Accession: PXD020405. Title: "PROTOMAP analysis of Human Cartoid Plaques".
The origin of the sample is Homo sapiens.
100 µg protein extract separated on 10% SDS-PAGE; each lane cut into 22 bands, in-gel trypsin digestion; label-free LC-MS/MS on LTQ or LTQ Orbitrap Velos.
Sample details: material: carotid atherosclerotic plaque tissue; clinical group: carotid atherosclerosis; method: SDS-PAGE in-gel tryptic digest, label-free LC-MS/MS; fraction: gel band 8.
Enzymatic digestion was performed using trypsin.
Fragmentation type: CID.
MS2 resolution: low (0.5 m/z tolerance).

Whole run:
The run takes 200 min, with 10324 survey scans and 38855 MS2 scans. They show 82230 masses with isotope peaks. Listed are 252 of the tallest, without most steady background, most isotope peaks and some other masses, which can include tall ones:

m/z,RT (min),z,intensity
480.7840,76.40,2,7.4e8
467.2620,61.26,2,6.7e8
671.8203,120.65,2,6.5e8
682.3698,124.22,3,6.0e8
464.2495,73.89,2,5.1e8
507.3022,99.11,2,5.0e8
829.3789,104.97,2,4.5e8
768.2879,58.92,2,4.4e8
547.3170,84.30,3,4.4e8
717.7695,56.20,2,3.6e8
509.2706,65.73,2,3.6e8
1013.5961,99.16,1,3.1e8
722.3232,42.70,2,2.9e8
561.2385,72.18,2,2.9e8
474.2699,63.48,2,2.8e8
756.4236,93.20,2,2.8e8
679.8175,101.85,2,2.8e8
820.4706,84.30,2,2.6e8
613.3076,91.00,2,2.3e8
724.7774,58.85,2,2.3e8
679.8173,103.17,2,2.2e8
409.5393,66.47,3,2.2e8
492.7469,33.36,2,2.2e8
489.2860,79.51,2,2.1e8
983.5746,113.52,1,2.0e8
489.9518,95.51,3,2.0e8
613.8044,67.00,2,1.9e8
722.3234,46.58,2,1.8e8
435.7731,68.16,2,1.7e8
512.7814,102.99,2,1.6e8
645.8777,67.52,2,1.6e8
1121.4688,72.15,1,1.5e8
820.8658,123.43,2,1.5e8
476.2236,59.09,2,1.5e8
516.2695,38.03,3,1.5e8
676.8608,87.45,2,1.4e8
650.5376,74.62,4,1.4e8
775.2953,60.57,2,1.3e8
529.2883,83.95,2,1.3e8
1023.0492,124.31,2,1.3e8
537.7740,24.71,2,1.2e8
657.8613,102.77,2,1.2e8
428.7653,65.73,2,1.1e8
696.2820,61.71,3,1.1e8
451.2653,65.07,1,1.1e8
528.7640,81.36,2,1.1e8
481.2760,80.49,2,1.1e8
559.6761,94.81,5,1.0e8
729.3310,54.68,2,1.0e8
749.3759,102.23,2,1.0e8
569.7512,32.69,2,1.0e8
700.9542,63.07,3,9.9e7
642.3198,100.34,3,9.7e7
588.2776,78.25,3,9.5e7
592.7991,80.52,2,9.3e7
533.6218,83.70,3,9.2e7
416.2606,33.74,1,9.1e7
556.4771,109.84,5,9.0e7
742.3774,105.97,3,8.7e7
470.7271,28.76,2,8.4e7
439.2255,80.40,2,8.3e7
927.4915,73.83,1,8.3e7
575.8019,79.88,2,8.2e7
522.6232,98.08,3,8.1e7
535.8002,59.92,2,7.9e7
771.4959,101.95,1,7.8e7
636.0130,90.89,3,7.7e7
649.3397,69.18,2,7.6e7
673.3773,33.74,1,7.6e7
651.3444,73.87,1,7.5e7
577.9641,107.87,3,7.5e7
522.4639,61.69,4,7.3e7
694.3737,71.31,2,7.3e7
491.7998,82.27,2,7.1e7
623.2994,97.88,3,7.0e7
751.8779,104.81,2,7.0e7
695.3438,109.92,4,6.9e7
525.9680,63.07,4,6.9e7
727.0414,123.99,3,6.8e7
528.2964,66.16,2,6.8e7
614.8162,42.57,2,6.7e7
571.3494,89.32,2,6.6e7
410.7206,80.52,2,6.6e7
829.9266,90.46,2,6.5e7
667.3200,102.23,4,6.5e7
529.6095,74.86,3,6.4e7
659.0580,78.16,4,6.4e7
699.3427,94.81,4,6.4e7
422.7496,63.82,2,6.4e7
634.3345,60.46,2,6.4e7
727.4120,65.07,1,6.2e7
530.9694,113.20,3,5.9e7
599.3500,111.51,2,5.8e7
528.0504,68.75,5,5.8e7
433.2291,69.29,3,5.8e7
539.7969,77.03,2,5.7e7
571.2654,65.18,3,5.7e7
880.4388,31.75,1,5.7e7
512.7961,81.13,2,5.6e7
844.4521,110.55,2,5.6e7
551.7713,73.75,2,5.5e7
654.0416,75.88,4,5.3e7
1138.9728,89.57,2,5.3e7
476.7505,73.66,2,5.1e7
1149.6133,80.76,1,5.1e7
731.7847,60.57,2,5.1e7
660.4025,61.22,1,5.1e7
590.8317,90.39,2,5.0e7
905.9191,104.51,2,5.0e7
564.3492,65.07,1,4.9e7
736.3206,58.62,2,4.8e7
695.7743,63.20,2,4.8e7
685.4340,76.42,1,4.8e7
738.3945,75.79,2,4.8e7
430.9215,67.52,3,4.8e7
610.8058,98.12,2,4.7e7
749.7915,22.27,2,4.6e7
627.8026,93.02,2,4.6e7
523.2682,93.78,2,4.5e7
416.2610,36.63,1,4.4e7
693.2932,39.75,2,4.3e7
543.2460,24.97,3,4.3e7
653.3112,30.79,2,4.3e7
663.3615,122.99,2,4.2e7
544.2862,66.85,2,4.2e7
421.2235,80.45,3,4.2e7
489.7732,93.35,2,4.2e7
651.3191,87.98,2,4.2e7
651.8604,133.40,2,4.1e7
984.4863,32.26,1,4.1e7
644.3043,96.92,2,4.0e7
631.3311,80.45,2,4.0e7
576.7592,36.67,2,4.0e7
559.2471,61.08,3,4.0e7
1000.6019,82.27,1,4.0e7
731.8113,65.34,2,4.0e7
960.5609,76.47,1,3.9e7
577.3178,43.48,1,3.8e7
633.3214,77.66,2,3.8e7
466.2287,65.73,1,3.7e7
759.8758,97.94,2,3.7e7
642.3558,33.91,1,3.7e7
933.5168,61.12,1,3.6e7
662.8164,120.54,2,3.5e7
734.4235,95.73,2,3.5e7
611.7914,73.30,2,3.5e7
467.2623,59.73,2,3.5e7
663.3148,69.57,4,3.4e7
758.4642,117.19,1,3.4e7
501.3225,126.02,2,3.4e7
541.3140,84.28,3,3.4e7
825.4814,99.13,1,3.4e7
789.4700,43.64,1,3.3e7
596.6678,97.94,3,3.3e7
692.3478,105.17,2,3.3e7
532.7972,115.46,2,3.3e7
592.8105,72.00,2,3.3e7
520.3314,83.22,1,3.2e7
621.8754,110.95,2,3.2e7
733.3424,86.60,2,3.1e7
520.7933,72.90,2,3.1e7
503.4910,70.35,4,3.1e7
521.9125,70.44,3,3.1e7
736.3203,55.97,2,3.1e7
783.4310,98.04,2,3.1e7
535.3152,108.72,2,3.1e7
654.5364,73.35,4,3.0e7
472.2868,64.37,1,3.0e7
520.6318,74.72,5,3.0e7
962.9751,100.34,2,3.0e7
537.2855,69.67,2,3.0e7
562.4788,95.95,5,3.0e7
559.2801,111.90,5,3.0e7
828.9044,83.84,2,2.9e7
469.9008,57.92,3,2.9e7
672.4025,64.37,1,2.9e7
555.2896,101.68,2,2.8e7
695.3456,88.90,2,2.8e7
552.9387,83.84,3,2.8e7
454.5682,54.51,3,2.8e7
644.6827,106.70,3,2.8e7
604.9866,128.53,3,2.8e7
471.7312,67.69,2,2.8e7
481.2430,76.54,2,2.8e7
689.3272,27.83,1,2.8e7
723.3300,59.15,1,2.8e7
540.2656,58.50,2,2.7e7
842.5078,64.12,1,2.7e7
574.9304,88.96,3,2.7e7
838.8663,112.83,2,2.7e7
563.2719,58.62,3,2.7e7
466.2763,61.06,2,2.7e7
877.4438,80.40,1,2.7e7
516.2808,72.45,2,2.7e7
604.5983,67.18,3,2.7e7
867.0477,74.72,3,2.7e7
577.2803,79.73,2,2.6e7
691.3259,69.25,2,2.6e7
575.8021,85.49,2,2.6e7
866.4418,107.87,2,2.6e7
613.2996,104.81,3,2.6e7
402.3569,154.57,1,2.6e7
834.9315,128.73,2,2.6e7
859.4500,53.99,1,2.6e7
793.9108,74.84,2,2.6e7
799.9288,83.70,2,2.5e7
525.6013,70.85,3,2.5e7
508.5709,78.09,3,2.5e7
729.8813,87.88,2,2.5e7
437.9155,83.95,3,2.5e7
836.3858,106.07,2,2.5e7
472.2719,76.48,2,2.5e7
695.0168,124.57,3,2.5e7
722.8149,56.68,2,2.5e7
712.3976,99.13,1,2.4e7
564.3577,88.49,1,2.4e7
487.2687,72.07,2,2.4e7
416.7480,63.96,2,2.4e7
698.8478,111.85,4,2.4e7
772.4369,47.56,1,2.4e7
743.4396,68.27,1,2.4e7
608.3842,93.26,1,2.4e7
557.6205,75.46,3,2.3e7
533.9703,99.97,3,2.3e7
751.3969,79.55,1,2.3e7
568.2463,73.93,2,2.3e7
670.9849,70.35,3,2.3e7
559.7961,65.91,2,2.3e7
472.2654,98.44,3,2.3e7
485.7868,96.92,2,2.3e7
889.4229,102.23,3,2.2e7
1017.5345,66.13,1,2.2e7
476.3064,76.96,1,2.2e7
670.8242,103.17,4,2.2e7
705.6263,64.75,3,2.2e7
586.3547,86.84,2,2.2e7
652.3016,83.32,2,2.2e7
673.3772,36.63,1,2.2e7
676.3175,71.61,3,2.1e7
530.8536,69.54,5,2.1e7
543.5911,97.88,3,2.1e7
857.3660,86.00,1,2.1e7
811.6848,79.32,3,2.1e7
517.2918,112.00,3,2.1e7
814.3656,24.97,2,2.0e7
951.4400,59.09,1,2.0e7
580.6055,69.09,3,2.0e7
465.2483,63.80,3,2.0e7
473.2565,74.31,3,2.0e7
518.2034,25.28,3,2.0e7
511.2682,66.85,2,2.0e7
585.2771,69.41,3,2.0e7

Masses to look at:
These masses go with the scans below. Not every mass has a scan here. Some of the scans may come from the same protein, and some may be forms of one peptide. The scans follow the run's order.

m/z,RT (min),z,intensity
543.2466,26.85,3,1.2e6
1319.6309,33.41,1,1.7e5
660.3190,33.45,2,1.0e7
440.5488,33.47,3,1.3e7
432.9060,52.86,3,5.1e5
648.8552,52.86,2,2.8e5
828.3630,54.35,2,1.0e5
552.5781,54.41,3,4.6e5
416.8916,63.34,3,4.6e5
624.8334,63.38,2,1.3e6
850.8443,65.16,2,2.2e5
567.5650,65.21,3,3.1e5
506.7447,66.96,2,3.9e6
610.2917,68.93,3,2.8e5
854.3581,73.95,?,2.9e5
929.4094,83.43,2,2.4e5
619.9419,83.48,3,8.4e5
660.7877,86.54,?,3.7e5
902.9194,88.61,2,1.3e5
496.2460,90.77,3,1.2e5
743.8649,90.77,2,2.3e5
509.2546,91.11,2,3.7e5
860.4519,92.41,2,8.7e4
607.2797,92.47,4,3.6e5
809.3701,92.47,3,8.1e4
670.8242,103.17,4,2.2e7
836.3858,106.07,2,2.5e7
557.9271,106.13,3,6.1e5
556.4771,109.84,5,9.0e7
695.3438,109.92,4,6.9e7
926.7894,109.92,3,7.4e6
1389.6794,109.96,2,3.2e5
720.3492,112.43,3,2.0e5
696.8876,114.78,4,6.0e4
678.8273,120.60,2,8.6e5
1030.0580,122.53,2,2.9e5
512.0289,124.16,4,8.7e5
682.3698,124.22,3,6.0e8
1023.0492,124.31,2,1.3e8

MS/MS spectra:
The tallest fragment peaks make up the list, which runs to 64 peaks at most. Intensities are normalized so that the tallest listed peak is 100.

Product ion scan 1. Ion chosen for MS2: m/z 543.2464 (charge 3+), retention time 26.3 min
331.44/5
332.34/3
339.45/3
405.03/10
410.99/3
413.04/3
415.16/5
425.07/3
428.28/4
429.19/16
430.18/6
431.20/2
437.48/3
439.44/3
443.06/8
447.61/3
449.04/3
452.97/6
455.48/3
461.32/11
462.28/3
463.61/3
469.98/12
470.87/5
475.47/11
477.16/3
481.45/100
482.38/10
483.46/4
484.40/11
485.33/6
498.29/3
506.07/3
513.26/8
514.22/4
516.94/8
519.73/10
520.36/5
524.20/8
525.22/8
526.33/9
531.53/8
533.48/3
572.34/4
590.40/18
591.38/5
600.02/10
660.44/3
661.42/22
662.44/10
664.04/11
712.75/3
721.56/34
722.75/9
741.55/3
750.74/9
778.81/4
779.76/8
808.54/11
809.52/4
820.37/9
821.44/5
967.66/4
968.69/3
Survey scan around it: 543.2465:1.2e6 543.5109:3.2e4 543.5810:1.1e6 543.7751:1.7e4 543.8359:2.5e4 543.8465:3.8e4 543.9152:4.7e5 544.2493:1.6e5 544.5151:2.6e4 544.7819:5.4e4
First choice: ADDKETC[Carbamidomethyl]FAEEGKK (very strong, 99%)
Ion assignments:
481.45  y12+++
721.56  y12++
661.42  y6+
590.40  y5+
808.54  y7+
461.32  y4+
664.04  y11++
484.40  b8++
475.47  b8-H2O++ or y12-H2O+++
405.03  y7++
662.44  y6+ isotope
600.02  y10++
519.73  b9++ or y13+++
820.37  b7+
526.33  y9-H2O++
591.38  y5+ isotope
821.44  b7+ isotope
572.34  y5-H2O+
809.52  y7+ isotope
462.28  y4+ isotope
660.44  b6+

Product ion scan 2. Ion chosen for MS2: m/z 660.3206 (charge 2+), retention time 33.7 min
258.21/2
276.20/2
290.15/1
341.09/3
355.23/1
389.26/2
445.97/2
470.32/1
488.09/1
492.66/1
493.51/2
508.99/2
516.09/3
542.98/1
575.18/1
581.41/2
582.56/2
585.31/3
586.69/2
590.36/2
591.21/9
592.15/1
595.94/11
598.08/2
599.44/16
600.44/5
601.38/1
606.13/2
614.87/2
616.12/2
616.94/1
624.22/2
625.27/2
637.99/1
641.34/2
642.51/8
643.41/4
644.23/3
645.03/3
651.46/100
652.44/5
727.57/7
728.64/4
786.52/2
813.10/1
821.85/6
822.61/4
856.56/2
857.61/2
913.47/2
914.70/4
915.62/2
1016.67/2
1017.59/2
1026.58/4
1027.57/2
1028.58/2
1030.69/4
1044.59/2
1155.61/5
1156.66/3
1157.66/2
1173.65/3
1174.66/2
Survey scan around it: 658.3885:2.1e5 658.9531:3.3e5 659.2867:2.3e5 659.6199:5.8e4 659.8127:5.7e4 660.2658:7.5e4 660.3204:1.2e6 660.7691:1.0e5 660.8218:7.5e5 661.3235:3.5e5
First choice: EC[Carbamidomethyl]C[Propionamide]EKPLLEK (strong, 90%)
Ion assignments:
651.46  p-H2O++
599.44  y5+
595.94  y9++
727.57  y6+
600.44  y5+ isotope
1155.61  b9-H2O+
1030.69  y8+
1026.58  b8-H2O+
728.64  y6+ isotope
389.26  y3+
581.41  y5-H2O+
1044.59  b8+
1016.67  a8+
856.56  y7+
276.20  y2+

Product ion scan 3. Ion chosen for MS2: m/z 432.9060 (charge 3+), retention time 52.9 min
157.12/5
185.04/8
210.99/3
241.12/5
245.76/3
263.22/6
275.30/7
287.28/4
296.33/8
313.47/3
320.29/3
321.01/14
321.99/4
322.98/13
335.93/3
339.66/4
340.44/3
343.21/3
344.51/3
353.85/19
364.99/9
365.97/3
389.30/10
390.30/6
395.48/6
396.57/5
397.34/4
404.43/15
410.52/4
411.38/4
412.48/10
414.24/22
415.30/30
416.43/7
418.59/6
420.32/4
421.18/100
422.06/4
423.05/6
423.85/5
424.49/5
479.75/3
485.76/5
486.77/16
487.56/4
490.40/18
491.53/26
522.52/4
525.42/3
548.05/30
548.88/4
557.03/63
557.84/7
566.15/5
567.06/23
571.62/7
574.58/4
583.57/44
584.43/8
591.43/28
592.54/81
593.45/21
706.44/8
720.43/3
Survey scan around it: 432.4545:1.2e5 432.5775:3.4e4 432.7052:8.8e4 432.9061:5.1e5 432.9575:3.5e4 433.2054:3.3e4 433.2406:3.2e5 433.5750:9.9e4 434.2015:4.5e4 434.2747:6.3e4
First choice: LAKTYETTLEK (very strong, 99%)
Ion assignments:
592.54  y10++
557.03  y9++
583.57  y10-H2O++
548.05  y9-H2O++
591.43  y5+
567.06  b10-H2O++
414.24  b4+
353.85  b6++
490.40  y4+
404.43  b7++
389.30  y3+
296.33  y5++
706.44  b6+
720.43  y6+

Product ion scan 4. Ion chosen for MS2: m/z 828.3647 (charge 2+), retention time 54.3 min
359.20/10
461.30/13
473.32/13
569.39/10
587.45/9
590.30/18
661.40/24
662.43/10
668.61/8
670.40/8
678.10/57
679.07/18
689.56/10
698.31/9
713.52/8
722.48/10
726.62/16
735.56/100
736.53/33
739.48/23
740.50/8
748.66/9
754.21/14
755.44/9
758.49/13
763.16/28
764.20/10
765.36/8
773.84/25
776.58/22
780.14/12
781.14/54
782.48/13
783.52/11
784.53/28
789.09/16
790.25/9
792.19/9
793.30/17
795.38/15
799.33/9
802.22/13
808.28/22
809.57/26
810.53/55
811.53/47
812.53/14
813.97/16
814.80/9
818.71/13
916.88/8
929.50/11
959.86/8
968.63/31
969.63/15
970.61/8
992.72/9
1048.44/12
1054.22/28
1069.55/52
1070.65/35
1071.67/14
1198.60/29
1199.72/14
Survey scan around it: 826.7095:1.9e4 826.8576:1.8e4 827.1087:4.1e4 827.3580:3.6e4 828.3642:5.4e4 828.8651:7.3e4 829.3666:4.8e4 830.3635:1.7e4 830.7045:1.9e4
Compared with scan 1, the neutral mass is about 28.00 Da heavier. The peaks in common include scan 1's y4+, y5+ and y6+. Moved by the same mass, divided by the ion's charge: scan 1's y11++ to 678.10, y12++ to 735.56.
First choice: ADDK[Formyl]ETC[Carbamidomethyl]FAEEGKK (strong, 85%); none of these (very weak, 15%)
Ion assignments:
735.56  y12++
678.10  y11++
1069.55  y9+
1070.65  y9+ isotope
968.63  y8+
1198.60  y10+
661.40  y6+
590.30  y5+
969.63  y8+ isotope
1199.72  y10+ isotope
461.30  y4+
1048.44  b9-H2O+
662.43  y6+ isotope
670.40  b6-H2O+

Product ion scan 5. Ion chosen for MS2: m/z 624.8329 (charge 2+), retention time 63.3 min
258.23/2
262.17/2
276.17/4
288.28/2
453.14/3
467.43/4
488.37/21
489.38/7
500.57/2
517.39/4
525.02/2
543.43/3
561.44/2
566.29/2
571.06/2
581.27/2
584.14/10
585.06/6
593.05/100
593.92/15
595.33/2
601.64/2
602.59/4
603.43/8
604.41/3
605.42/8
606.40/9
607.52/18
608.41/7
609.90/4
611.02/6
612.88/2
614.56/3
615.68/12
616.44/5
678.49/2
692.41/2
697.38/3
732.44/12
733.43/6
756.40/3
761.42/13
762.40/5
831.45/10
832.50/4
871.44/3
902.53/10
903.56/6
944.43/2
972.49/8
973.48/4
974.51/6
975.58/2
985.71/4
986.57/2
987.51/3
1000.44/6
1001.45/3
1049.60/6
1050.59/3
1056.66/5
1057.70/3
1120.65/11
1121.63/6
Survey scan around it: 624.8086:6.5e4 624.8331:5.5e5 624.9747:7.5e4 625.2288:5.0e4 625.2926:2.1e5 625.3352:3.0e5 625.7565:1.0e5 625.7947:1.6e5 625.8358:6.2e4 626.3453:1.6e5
First choice: KAM[Oxidation]AVEDIISR (strong, 90%)
Ion assignments:
488.37  y4+
761.42  b7+
732.44  y6+
615.68  p-H2O++
1120.65  y10+
902.53  y8+
831.45  y7+
603.43  y5+
1049.60  y9+
1121.63  y10+ isotope
903.56  y8+ isotope
1056.66  b10-H2O+
762.40  b7+ isotope
517.39  b5+
832.50  y7+ isotope
604.41  y5+ isotope
987.51  b9+
1050.59  y9+ isotope
262.17  y2+

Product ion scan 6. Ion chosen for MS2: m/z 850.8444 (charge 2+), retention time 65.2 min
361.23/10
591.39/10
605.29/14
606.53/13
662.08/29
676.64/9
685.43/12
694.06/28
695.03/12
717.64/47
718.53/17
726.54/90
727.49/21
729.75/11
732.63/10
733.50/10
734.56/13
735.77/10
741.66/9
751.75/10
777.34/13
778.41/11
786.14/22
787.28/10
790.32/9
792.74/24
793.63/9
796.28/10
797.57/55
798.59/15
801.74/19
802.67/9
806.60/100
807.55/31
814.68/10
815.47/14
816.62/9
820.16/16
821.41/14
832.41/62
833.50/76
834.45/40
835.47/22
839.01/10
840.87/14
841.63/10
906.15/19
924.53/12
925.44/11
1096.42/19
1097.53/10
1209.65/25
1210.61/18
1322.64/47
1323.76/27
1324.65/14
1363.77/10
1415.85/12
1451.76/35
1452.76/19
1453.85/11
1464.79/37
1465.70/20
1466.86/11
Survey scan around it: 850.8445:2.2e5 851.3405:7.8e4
First choice: VHTEC[Carbamidomethyl]C[Carbamidomethyl]HGDLLEC[Carbamidomethyl]A (very strong, 99%)
Ion assignments:
806.60  b13++
726.54  b12++
1322.64  b11+
1464.79  y12+
1451.76  b12+
662.08  b11++
1323.76  b11+ isotope
1209.65  b10+
1465.70  y12+ isotope
1452.76  b12+ isotope
1096.42  b9+
1210.61  b10+ isotope
605.29  y5+ or b10++
777.34  y7+
924.53  b7+
361.23  y3-H2O+
1363.77  y11+
1097.53  b9+ isotope

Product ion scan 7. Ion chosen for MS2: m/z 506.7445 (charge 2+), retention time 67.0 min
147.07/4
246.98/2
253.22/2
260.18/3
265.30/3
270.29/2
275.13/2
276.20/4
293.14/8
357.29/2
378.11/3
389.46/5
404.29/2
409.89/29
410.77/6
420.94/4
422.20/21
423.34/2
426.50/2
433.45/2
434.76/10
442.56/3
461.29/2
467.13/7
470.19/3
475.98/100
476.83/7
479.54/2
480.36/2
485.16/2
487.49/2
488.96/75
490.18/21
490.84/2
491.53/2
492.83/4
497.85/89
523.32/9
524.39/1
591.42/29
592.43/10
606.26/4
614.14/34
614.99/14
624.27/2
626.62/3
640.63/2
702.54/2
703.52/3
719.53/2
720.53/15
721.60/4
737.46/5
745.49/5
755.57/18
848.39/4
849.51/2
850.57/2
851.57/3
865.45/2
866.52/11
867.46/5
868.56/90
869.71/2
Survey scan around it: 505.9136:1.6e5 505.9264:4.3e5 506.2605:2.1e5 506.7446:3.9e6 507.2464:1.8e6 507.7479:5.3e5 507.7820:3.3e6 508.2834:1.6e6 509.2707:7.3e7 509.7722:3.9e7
Compared with scan 3, this peptide measures about 284.22 Da lighter. The peaks in common include scan 3's y3+, y5+ and y6+. Shifted by that mass: scan 3's b6+ to 422.20 (b3+ here).
First choice: [Formyl]-TYETTLEK (moderate, 65%); T[Formyl]YETTLEK (very weak, 25%)
Ion assignments (first sequence):
497.85  p-H2O++
591.42  y5+
422.20  b3+
720.53  y6+
866.52  b7+
592.43  y5+ isotope
523.32  b4+
293.14  b2+
389.46  y3+
737.46  b6+
867.46  b7+ isotope
848.39  b7-H2O+
721.60  y6+ isotope
606.26  b5-H2O+
703.52  y6-NH3+
265.30  a2+
624.27  b5+
719.53  b6-H2O+
702.54  y6-H2O+
865.45  y7-H2O+
275.13  b2-H2O+
404.29  b3-H2O+
423.34  b3+ isotope
849.51  b7-H2O+ isotope
524.39  b4+ isotope

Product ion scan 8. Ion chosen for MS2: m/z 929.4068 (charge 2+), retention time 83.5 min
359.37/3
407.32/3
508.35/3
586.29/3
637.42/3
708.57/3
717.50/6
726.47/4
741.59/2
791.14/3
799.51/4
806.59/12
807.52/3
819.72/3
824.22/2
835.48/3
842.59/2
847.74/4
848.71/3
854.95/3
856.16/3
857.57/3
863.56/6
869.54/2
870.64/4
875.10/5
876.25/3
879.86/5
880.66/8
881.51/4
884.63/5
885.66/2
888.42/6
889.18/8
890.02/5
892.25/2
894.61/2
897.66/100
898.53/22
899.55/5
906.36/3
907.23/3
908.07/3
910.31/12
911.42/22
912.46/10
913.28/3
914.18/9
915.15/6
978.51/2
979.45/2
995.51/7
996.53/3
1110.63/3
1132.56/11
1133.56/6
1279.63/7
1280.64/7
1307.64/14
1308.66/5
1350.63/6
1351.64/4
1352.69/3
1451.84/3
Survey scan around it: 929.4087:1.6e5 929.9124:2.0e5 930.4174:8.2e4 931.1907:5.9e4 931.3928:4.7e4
First choice: VM[Oxidation]C[Carbamidomethyl]TAFHDNEETFLK (very strong, 99%)
Ion assignments:
806.59  y13++
1132.56  y9+
1279.63  y10+
1280.64  y10+ isotope
995.51  y8+
1133.56  y9+ isotope
407.32  y3+
637.42  y5+
996.53  y8+ isotope
508.35  y4+

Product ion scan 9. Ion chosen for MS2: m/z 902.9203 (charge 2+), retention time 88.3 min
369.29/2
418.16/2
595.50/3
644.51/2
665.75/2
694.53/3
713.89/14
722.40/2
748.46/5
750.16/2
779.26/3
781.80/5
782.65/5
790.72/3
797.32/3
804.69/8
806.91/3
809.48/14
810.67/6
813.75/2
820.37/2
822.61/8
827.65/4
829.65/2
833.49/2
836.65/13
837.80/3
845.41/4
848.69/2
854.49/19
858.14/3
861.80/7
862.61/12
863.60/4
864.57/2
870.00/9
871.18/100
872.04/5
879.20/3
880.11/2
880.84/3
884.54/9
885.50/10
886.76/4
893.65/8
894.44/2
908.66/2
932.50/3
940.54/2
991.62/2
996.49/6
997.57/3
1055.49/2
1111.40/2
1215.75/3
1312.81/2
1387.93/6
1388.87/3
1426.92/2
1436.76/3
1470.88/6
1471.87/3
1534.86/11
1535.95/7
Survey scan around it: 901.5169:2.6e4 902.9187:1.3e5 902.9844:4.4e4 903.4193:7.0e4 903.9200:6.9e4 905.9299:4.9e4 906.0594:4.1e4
First choice: LVRPEVDVM[Oxidation]C[Carbamidomethyl]TAFHD (very strong, 99%)
Ion assignments:
809.48  b7+
836.65  b14++
1534.86  b13+
1535.95  b13+ isotope
1387.93  b12+
996.49  y8+
810.67  b7+ isotope
997.57  y8+ isotope
1436.76  y12+
1215.75  b10+
1388.87  b12+ isotope
595.50  b5+
694.53  b6+
369.29  b3+
1111.40  y9+
1055.49  b9+
908.66  b8+
418.16  y3+

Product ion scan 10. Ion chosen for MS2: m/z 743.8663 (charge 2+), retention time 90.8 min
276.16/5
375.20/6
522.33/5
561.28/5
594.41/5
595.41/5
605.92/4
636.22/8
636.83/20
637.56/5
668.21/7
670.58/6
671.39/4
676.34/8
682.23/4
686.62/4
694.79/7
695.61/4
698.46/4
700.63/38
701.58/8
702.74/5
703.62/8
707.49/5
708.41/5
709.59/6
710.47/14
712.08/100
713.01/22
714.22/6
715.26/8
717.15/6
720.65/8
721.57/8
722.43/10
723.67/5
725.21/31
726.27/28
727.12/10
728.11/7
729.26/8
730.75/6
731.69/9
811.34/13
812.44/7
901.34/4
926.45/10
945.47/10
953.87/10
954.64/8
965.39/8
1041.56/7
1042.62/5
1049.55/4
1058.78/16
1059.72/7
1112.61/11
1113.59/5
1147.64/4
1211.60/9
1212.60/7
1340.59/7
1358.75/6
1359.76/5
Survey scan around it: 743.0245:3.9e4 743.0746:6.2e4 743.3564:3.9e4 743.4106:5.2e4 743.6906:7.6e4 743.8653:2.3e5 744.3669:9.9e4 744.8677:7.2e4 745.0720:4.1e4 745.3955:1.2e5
First choice: KAVM[Oxidation]DDFAAFVEK (strong, 90%)
Ion assignments:
811.34  y7+
1112.61  b10+
926.45  y8+
1211.60  b11+
965.39  b9+
676.34  b6+
812.44  y7+ isotope
1212.60  b11+ isotope
1041.56  y9+
1358.75  y12+
375.20  y3+
1042.62  y9+ isotope
561.28  b5+
522.33  y4+
1113.59  b10+ isotope
1359.76  y12+ isotope
276.16  y2+

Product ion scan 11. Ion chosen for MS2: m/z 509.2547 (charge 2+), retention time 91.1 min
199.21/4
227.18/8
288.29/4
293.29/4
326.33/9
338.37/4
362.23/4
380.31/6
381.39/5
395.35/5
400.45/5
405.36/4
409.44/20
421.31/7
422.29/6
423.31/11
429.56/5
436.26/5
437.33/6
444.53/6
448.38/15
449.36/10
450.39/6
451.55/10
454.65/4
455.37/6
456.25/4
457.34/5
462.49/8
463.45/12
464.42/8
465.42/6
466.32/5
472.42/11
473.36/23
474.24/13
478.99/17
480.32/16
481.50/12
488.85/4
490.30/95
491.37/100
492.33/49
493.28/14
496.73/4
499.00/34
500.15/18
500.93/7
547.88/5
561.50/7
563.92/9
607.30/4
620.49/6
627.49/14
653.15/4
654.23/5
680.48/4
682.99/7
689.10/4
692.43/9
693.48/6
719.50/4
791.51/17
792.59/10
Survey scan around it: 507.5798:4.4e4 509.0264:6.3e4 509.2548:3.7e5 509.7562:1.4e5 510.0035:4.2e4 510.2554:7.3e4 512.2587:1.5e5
First choice: PEVMLSGER (weak, 50%); none of these (weak, 50%)
Ion assignments:
791.51  y7+
448.38  y4+
792.59  y7+ isotope
692.43  y6+
326.33  b3+
227.18  b2+
457.34  b4+
199.21  a2+

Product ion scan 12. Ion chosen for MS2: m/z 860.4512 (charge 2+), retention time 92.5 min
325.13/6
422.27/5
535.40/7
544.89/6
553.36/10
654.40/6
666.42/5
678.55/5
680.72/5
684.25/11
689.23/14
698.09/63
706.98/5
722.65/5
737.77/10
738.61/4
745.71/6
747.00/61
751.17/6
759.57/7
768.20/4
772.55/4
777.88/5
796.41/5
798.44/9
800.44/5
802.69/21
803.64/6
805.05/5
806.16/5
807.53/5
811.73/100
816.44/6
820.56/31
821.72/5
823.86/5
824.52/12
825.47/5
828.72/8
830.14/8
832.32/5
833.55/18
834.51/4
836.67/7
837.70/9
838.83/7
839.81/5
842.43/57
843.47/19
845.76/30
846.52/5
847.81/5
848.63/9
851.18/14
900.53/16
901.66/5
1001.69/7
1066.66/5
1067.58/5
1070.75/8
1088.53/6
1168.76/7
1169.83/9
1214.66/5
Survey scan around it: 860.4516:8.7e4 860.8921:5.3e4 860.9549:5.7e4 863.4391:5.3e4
First choice: KVPQVS[Phospho]TPTLVEVSR (moderate, 80%); KVPQVST[Phospho]PTLVEVSR (very weak, 5%)
Ion assignments (first sequence):
811.73  p-H3PO4++
698.09  y13-H3PO4++
747.00  y13++
820.56  b7+
900.53  y8+
1169.83  y11-H3PO4+
1070.75  y10-H3PO4+
535.40  b5-NH3+
325.13  b3+
796.41  y14++
821.72  b7+ isotope
901.66  y8+ isotope

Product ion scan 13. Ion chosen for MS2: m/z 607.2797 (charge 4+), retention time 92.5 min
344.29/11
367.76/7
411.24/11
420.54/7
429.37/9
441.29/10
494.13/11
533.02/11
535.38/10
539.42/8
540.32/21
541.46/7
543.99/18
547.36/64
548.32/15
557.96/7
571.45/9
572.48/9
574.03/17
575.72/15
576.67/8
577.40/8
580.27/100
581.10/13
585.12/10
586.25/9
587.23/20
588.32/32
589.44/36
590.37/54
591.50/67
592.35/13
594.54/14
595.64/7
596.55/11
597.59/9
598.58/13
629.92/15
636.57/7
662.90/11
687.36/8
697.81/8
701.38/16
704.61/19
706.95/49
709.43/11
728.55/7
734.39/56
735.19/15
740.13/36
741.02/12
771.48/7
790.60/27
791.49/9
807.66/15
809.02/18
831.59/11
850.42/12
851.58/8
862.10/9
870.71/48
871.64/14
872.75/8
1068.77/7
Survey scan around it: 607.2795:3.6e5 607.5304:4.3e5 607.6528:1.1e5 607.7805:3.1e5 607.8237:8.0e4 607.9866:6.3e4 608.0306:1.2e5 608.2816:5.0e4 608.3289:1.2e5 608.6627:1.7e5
First choice: PEVDVM[Oxidation]C[Carbamidomethyl]TAFHDNEETFLKK (very strong, 99%)
Ion assignments:
734.39  y18+++
870.71  y14++
740.13  y12++
790.60  y13++
540.32  b5+
704.61  y11++
629.92  y15+++
662.90  y16+++
831.59  b14++
535.38  y4+
441.29  b4+
687.36  b6+
541.46  b5+ isotope
636.57  y5+

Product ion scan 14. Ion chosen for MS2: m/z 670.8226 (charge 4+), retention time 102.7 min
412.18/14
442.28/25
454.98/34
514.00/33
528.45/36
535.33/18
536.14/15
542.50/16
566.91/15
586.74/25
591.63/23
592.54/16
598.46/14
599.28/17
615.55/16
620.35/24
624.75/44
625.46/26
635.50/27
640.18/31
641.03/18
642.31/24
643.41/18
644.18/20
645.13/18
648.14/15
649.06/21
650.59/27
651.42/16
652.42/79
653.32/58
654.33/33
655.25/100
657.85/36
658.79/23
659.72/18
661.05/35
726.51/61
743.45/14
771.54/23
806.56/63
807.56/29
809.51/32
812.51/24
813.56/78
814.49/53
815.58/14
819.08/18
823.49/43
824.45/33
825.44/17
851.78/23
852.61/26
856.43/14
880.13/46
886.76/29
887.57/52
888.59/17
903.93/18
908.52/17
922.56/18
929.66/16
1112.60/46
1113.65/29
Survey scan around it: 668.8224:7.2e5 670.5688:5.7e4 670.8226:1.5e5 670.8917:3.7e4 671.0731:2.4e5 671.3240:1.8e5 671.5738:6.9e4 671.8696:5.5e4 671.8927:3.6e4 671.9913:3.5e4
First choice: LVRPEVD[Methyl]VM[Oxidation]C[Carbamidomethyl]TAFHDNEETFLK (very weak, 35%); LVRPE[Methyl]VDVM[Oxidation]C[Carbamidomethyl]TAFHDNEETFLK (very weak, 30%); LVR[Methyl]PEVDVM[Oxidation]C[Carbamidomethyl]TAFHDNEETFLK (very weak, 25%); none of these (very weak, 10%)
Ion assignments (first sequence):
806.56  y13++
726.51  y12++
880.13  y14++
823.49  b7+
620.35  y5-NH3+ or y15+++
922.56  b8+
535.33  b9++
929.66  y15++
615.55  b10++
566.91  y9++

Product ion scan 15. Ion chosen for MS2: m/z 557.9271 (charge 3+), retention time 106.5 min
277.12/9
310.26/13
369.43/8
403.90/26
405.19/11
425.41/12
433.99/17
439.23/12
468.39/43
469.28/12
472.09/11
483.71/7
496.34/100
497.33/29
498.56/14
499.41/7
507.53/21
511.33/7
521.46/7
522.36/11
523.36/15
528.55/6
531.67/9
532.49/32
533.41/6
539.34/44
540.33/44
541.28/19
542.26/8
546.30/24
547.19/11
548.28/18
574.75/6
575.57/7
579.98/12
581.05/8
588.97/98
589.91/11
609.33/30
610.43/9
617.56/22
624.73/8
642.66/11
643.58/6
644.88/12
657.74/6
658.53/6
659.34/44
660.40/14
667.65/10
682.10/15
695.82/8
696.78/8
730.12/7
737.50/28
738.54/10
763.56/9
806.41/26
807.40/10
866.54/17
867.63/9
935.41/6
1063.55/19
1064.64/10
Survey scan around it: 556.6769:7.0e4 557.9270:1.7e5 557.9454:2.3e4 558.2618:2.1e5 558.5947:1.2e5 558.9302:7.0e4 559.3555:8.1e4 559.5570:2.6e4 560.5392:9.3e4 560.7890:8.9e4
First choice: QNC[Carbamidomethyl]E[Methyl]LFEQLGEYK (strong, 85%); none of these (very weak, 15%)
Ion assignments:
496.34  y4+
588.97  b9++
659.34  b5+
468.39  b7++
532.49  b8++
609.33  y5+
497.33  y4+ isotope
737.50  y6+
403.90  b6++
806.41  b6+
546.30  b4+
617.56  b10++
507.53  y8++
1063.55  b8+
433.99  y7++
866.54  y7+
523.36  b8-H2O++
682.10  b11++
660.40  b5+ isotope
310.26  y2+
579.98  b9-H2O++
439.23  y3+
547.19  b4+ isotope
1064.64  b8+ isotope
738.54  y6+ isotope
807.40  b6+ isotope
867.63  y7+ isotope
610.43  y5+ isotope
763.56  b12++ or y12-H2O++
369.43  y6++
935.41  b7+

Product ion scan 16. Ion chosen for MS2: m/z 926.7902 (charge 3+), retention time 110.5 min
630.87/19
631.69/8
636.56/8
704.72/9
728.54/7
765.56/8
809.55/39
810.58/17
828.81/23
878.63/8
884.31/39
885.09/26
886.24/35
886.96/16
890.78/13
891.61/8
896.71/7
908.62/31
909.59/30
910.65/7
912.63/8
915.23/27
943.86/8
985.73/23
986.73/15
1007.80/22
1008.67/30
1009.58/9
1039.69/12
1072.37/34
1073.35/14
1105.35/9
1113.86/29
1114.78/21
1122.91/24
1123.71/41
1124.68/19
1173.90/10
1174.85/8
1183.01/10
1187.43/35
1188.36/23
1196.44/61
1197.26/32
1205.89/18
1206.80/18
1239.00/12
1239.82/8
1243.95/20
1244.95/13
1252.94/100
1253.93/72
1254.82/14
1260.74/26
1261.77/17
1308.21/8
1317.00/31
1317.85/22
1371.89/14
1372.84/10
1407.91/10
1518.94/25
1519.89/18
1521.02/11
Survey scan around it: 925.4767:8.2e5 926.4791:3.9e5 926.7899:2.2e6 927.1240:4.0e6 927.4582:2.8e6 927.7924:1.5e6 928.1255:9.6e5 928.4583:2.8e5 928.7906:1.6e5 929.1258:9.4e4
Compared with scan 13, this peptide measures about 352.26 Da heavier. The peaks in common include that scan's y5+ and y11++. Moved by the same mass, divided by the ion's charge: scan 13's b6+ to 1039.69 (b9+ here), b14++ to 1007.80 (b17++ here).
First choice: LVRPEVDVMC[Carbamidomethyl]TAFHDNEETFLKK (very strong, 99%)
Ion assignments:
1252.94  b21++
1196.44  b20++
1123.71  y9+
809.55  b7+
886.24  b15++
1072.37  b18++
908.62  b8+
1317.00  b22++
1008.67  y8+
1260.74  y10+
1518.94  b13+
1122.91  b19++
985.73  y16++
828.81  b14++
1007.80  b17++
630.87  y10++
1124.68  y9+ isotope
1205.89  y20++
1519.89  b13+ isotope
1261.77  y10+ isotope
810.58  b7+ isotope
1371.89  b12+
1039.69  b9+
1407.91  y11+
1372.84  b12+ isotope
1009.58  y8+ isotope
704.72  y11++
636.56  y5+
765.56  y6+

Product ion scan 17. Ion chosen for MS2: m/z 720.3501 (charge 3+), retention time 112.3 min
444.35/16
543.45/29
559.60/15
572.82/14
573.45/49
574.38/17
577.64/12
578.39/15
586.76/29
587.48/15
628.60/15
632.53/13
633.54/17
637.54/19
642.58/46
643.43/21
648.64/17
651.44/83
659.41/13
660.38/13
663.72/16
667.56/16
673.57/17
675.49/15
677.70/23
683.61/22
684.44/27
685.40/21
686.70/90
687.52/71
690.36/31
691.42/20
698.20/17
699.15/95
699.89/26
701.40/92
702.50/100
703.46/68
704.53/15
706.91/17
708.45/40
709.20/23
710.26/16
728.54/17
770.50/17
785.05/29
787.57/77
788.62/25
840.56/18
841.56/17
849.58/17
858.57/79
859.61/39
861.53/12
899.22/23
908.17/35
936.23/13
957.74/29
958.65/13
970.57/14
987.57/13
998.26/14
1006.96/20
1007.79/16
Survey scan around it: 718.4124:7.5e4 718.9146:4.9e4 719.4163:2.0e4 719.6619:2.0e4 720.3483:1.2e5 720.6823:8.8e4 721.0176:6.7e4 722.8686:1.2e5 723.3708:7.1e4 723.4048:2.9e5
First choice: C[Carbamidomethyl]E[Methyl]VMHGIEDSEATLEVVVK (weak, 45%); C[Carbamidomethyl]EVMHGIE[Methyl]DSEATLEVVVK (very weak, 20%); C[Carbamidomethyl]EVMHGIED[Methyl]SEATLEVVVK (very weak, 15%); none of these (very weak, 20%)
Ion assignments (first sequence):
686.70  y6+ or b12++
651.44  b11++
858.57  y8+
787.57  y7+
573.45  y5+
859.61  y8+ isotope
908.17  b16++
957.74  b17++
543.45  b9++
788.62  y7+ isotope
1006.96  b18++
574.38  y5+ isotope
728.54  b6+ or b13-H2O++
444.35  y4+
970.57  b8+
987.57  y9+

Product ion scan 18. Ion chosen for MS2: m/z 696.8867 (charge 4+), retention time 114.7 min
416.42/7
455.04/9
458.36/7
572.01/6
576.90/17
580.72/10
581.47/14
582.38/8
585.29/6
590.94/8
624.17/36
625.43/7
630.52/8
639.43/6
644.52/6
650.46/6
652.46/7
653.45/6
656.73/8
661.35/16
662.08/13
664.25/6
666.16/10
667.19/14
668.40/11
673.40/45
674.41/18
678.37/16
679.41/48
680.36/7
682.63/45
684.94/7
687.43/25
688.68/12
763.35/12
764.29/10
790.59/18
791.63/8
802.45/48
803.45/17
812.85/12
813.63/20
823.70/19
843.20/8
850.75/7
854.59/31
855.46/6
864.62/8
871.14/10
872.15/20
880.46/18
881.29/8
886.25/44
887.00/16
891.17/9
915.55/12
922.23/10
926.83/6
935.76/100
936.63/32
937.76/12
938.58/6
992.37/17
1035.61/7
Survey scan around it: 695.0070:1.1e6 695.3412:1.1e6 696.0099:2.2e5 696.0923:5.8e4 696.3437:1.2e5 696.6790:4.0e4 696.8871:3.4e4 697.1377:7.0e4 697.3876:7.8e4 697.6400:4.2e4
First choice: VFIYHGSSLGVVAKPSQVLEGEAVGIK (very strong, 99%)
Ion assignments:
935.76  b18++
802.45  y8+
673.40  y7+
886.25  b17++
624.17  b18+++
823.70  b24+++
790.59  b23+++
880.46  b26+++
674.41  y7+ isotope
803.45  y8+ isotope
992.37  b19++
661.35  y20+++
915.55  y9+
812.85  y16++ or b16-H2O++
763.35  y15++
666.16  b13++
580.72  b11++
891.17  y18++
630.52  b12++
416.42  y4+
458.36  y9++

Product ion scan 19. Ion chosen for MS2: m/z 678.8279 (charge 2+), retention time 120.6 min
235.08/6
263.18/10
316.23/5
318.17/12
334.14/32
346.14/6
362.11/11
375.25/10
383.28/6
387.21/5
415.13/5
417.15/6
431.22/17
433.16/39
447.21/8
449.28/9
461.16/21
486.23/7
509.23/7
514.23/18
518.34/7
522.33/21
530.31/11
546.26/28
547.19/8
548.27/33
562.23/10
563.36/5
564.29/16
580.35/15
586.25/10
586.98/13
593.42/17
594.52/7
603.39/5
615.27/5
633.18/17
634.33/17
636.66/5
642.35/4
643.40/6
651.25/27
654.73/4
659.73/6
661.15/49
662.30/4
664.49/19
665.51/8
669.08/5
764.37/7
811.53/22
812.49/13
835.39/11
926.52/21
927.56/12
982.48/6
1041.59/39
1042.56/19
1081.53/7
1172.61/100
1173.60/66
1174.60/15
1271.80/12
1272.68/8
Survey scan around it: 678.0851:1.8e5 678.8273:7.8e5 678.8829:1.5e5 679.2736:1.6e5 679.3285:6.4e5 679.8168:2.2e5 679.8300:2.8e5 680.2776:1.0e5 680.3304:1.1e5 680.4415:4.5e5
First choice: no peptide assigned

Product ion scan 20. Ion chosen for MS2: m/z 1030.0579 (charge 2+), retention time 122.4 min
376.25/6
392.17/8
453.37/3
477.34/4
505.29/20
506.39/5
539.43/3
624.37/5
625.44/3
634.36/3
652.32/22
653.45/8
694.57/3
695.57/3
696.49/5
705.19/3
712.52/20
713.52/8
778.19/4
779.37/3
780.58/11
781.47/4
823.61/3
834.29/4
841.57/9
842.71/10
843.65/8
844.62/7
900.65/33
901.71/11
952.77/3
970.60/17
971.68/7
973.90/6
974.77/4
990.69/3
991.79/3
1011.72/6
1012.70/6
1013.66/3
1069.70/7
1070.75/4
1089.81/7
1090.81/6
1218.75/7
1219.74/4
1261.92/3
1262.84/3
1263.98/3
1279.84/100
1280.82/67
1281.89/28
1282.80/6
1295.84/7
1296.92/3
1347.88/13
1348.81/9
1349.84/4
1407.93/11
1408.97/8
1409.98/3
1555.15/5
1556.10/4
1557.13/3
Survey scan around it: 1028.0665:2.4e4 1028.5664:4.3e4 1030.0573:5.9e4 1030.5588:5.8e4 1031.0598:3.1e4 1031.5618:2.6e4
First choice: no confident match

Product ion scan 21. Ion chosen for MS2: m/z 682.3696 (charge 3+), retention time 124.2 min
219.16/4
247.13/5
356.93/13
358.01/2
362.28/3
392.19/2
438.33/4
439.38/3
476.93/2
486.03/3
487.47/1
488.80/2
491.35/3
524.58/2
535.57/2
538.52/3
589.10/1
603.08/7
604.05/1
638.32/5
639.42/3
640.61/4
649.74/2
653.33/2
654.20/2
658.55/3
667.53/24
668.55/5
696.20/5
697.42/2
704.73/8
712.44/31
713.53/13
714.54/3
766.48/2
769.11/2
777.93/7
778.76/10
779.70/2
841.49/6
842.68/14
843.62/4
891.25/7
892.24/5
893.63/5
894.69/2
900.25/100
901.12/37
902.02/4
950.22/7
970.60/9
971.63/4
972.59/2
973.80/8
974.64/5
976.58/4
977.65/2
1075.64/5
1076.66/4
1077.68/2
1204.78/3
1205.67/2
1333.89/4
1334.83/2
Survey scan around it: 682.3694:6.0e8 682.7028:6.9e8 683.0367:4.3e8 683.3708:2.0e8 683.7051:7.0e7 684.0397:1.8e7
First choice: VFDEFKPLVEEPQNLIK (very strong, 99%)
Ion assignments:
900.25  y15++
712.44  y6+
667.53  b11++
842.68  y14++
356.93  y6++
713.53  y6+ isotope
970.60  y8+
973.80  y16++
704.73  y12++
950.22  b16++
603.08  b10++
777.93  y13++
841.49  y7+
638.32  b5+
1075.64  b9+
247.13  b2+
893.63  b15++
219.16  a2+
640.61  y11++
1076.66  b9+ isotope
971.63  y8+ isotope
976.58  b8+
491.35  b4+
538.52  b9++
486.03  y8++
362.28  b3+
1204.78  b10+
639.42  b5+ isotope
535.57  y9++
488.80  b8++
1205.67  b10+ isotope
977.65  b8+ isotope

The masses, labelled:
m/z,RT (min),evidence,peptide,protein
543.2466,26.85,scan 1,ADDKETC[Carbamidomethyl]FAEEGKK,ALB
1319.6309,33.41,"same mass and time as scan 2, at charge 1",EC[Carbamidomethyl]C[Propionamide]EKPLLEK,ALB
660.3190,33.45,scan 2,EC[Carbamidomethyl]C[Propionamide]EKPLLEK,ALB
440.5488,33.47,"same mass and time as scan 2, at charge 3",EC[Carbamidomethyl]C[Propionamide]EKPLLEK,ALB
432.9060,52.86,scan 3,LAKTYETTLEK,ALB
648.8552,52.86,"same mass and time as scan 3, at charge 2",LAKTYETTLEK,ALB
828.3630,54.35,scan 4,ADDK[Formyl]ETC[Carbamidomethyl]FAEEGKK,ALB
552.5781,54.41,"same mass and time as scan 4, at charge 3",ADDK[Formyl]ETC[Carbamidomethyl]FAEEGKK,ALB
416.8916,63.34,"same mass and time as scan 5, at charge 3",KAM[Oxidation]AVEDIISR,C8A
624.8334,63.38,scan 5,KAM[Oxidation]AVEDIISR,C8A
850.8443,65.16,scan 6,VHTEC[Carbamidomethyl]C[Carbamidomethyl]HGDLLEC[Carbamidomethyl]A,ALB
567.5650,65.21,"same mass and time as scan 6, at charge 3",VHTEC[Carbamidomethyl]C[Carbamidomethyl]HGDLLEC[Carbamidomethyl]A,ALB
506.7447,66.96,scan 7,[Formyl]-TYETTLEK (site uncertain),ALB
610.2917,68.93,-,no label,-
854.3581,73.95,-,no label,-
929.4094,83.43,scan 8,VM[Oxidation]C[Carbamidomethyl]TAFHDNEETFLK,ALB
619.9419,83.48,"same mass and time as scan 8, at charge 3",VM[Oxidation]C[Carbamidomethyl]TAFHDNEETFLK,ALB
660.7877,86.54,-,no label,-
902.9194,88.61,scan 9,LVRPEVDVM[Oxidation]C[Carbamidomethyl]TAFHD,ALB
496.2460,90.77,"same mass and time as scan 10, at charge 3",KAVM[Oxidation]DDFAAFVEK,ALB
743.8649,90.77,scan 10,KAVM[Oxidation]DDFAAFVEK,ALB
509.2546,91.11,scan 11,PEVMLSGER (uncertain),"ITGA7, if the peptide is right"
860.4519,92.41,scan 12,KVPQVS[Phospho]TPTLVEVSR (site uncertain),ALB
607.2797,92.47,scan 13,PEVDVM[Oxidation]C[Carbamidomethyl]TAFHDNEETFLKK,ALB
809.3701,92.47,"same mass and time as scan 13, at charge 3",PEVDVM[Oxidation]C[Carbamidomethyl]TAFHDNEETFLKK,ALB
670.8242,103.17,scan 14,LVRPEVD[Methyl]VM[Oxidation]C[Carbamidomethyl]TAFHDNEETFLK (site uncertain),ALB
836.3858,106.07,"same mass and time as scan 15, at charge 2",QNC[Carbamidomethyl]E[Methyl]LFEQLGEYK,ALB
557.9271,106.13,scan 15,QNC[Carbamidomethyl]E[Methyl]LFEQLGEYK,ALB
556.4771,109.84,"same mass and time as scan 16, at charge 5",LVRPEVDVMC[Carbamidomethyl]TAFHDNEETFLKK,ALB
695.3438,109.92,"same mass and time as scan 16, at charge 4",LVRPEVDVMC[Carbamidomethyl]TAFHDNEETFLKK,ALB
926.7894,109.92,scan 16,LVRPEVDVMC[Carbamidomethyl]TAFHDNEETFLKK,ALB
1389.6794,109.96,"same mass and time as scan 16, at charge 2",LVRPEVDVMC[Carbamidomethyl]TAFHDNEETFLKK,ALB
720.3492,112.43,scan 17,C[Carbamidomethyl]E[Methyl]VMHGIEDSEATLEVVVK (site uncertain),ACAN
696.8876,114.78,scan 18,VFIYHGSSLGVVAKPSQVLEGEAVGIK,ITGA7
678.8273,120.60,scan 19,no label,-
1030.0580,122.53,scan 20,no label,-
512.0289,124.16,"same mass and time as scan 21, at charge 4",VFDEFKPLVEEPQNLIK,ALB
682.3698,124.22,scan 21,VFDEFKPLVEEPQNLIK,ALB
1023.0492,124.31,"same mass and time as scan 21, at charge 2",VFDEFKPLVEEPQNLIK,ALB

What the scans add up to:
- Scans 1, 2, 3, 4, 6, 7, 8, 9, 10, 12, 13, 14, 15, 16 and 21: 14 peptides of Albumin (ALB, P02768). These scans cover residues 139-161, 265-278, 301-310, 373-383, 397-426, 438-452, 569-581 and 585-598 of its 609 residues.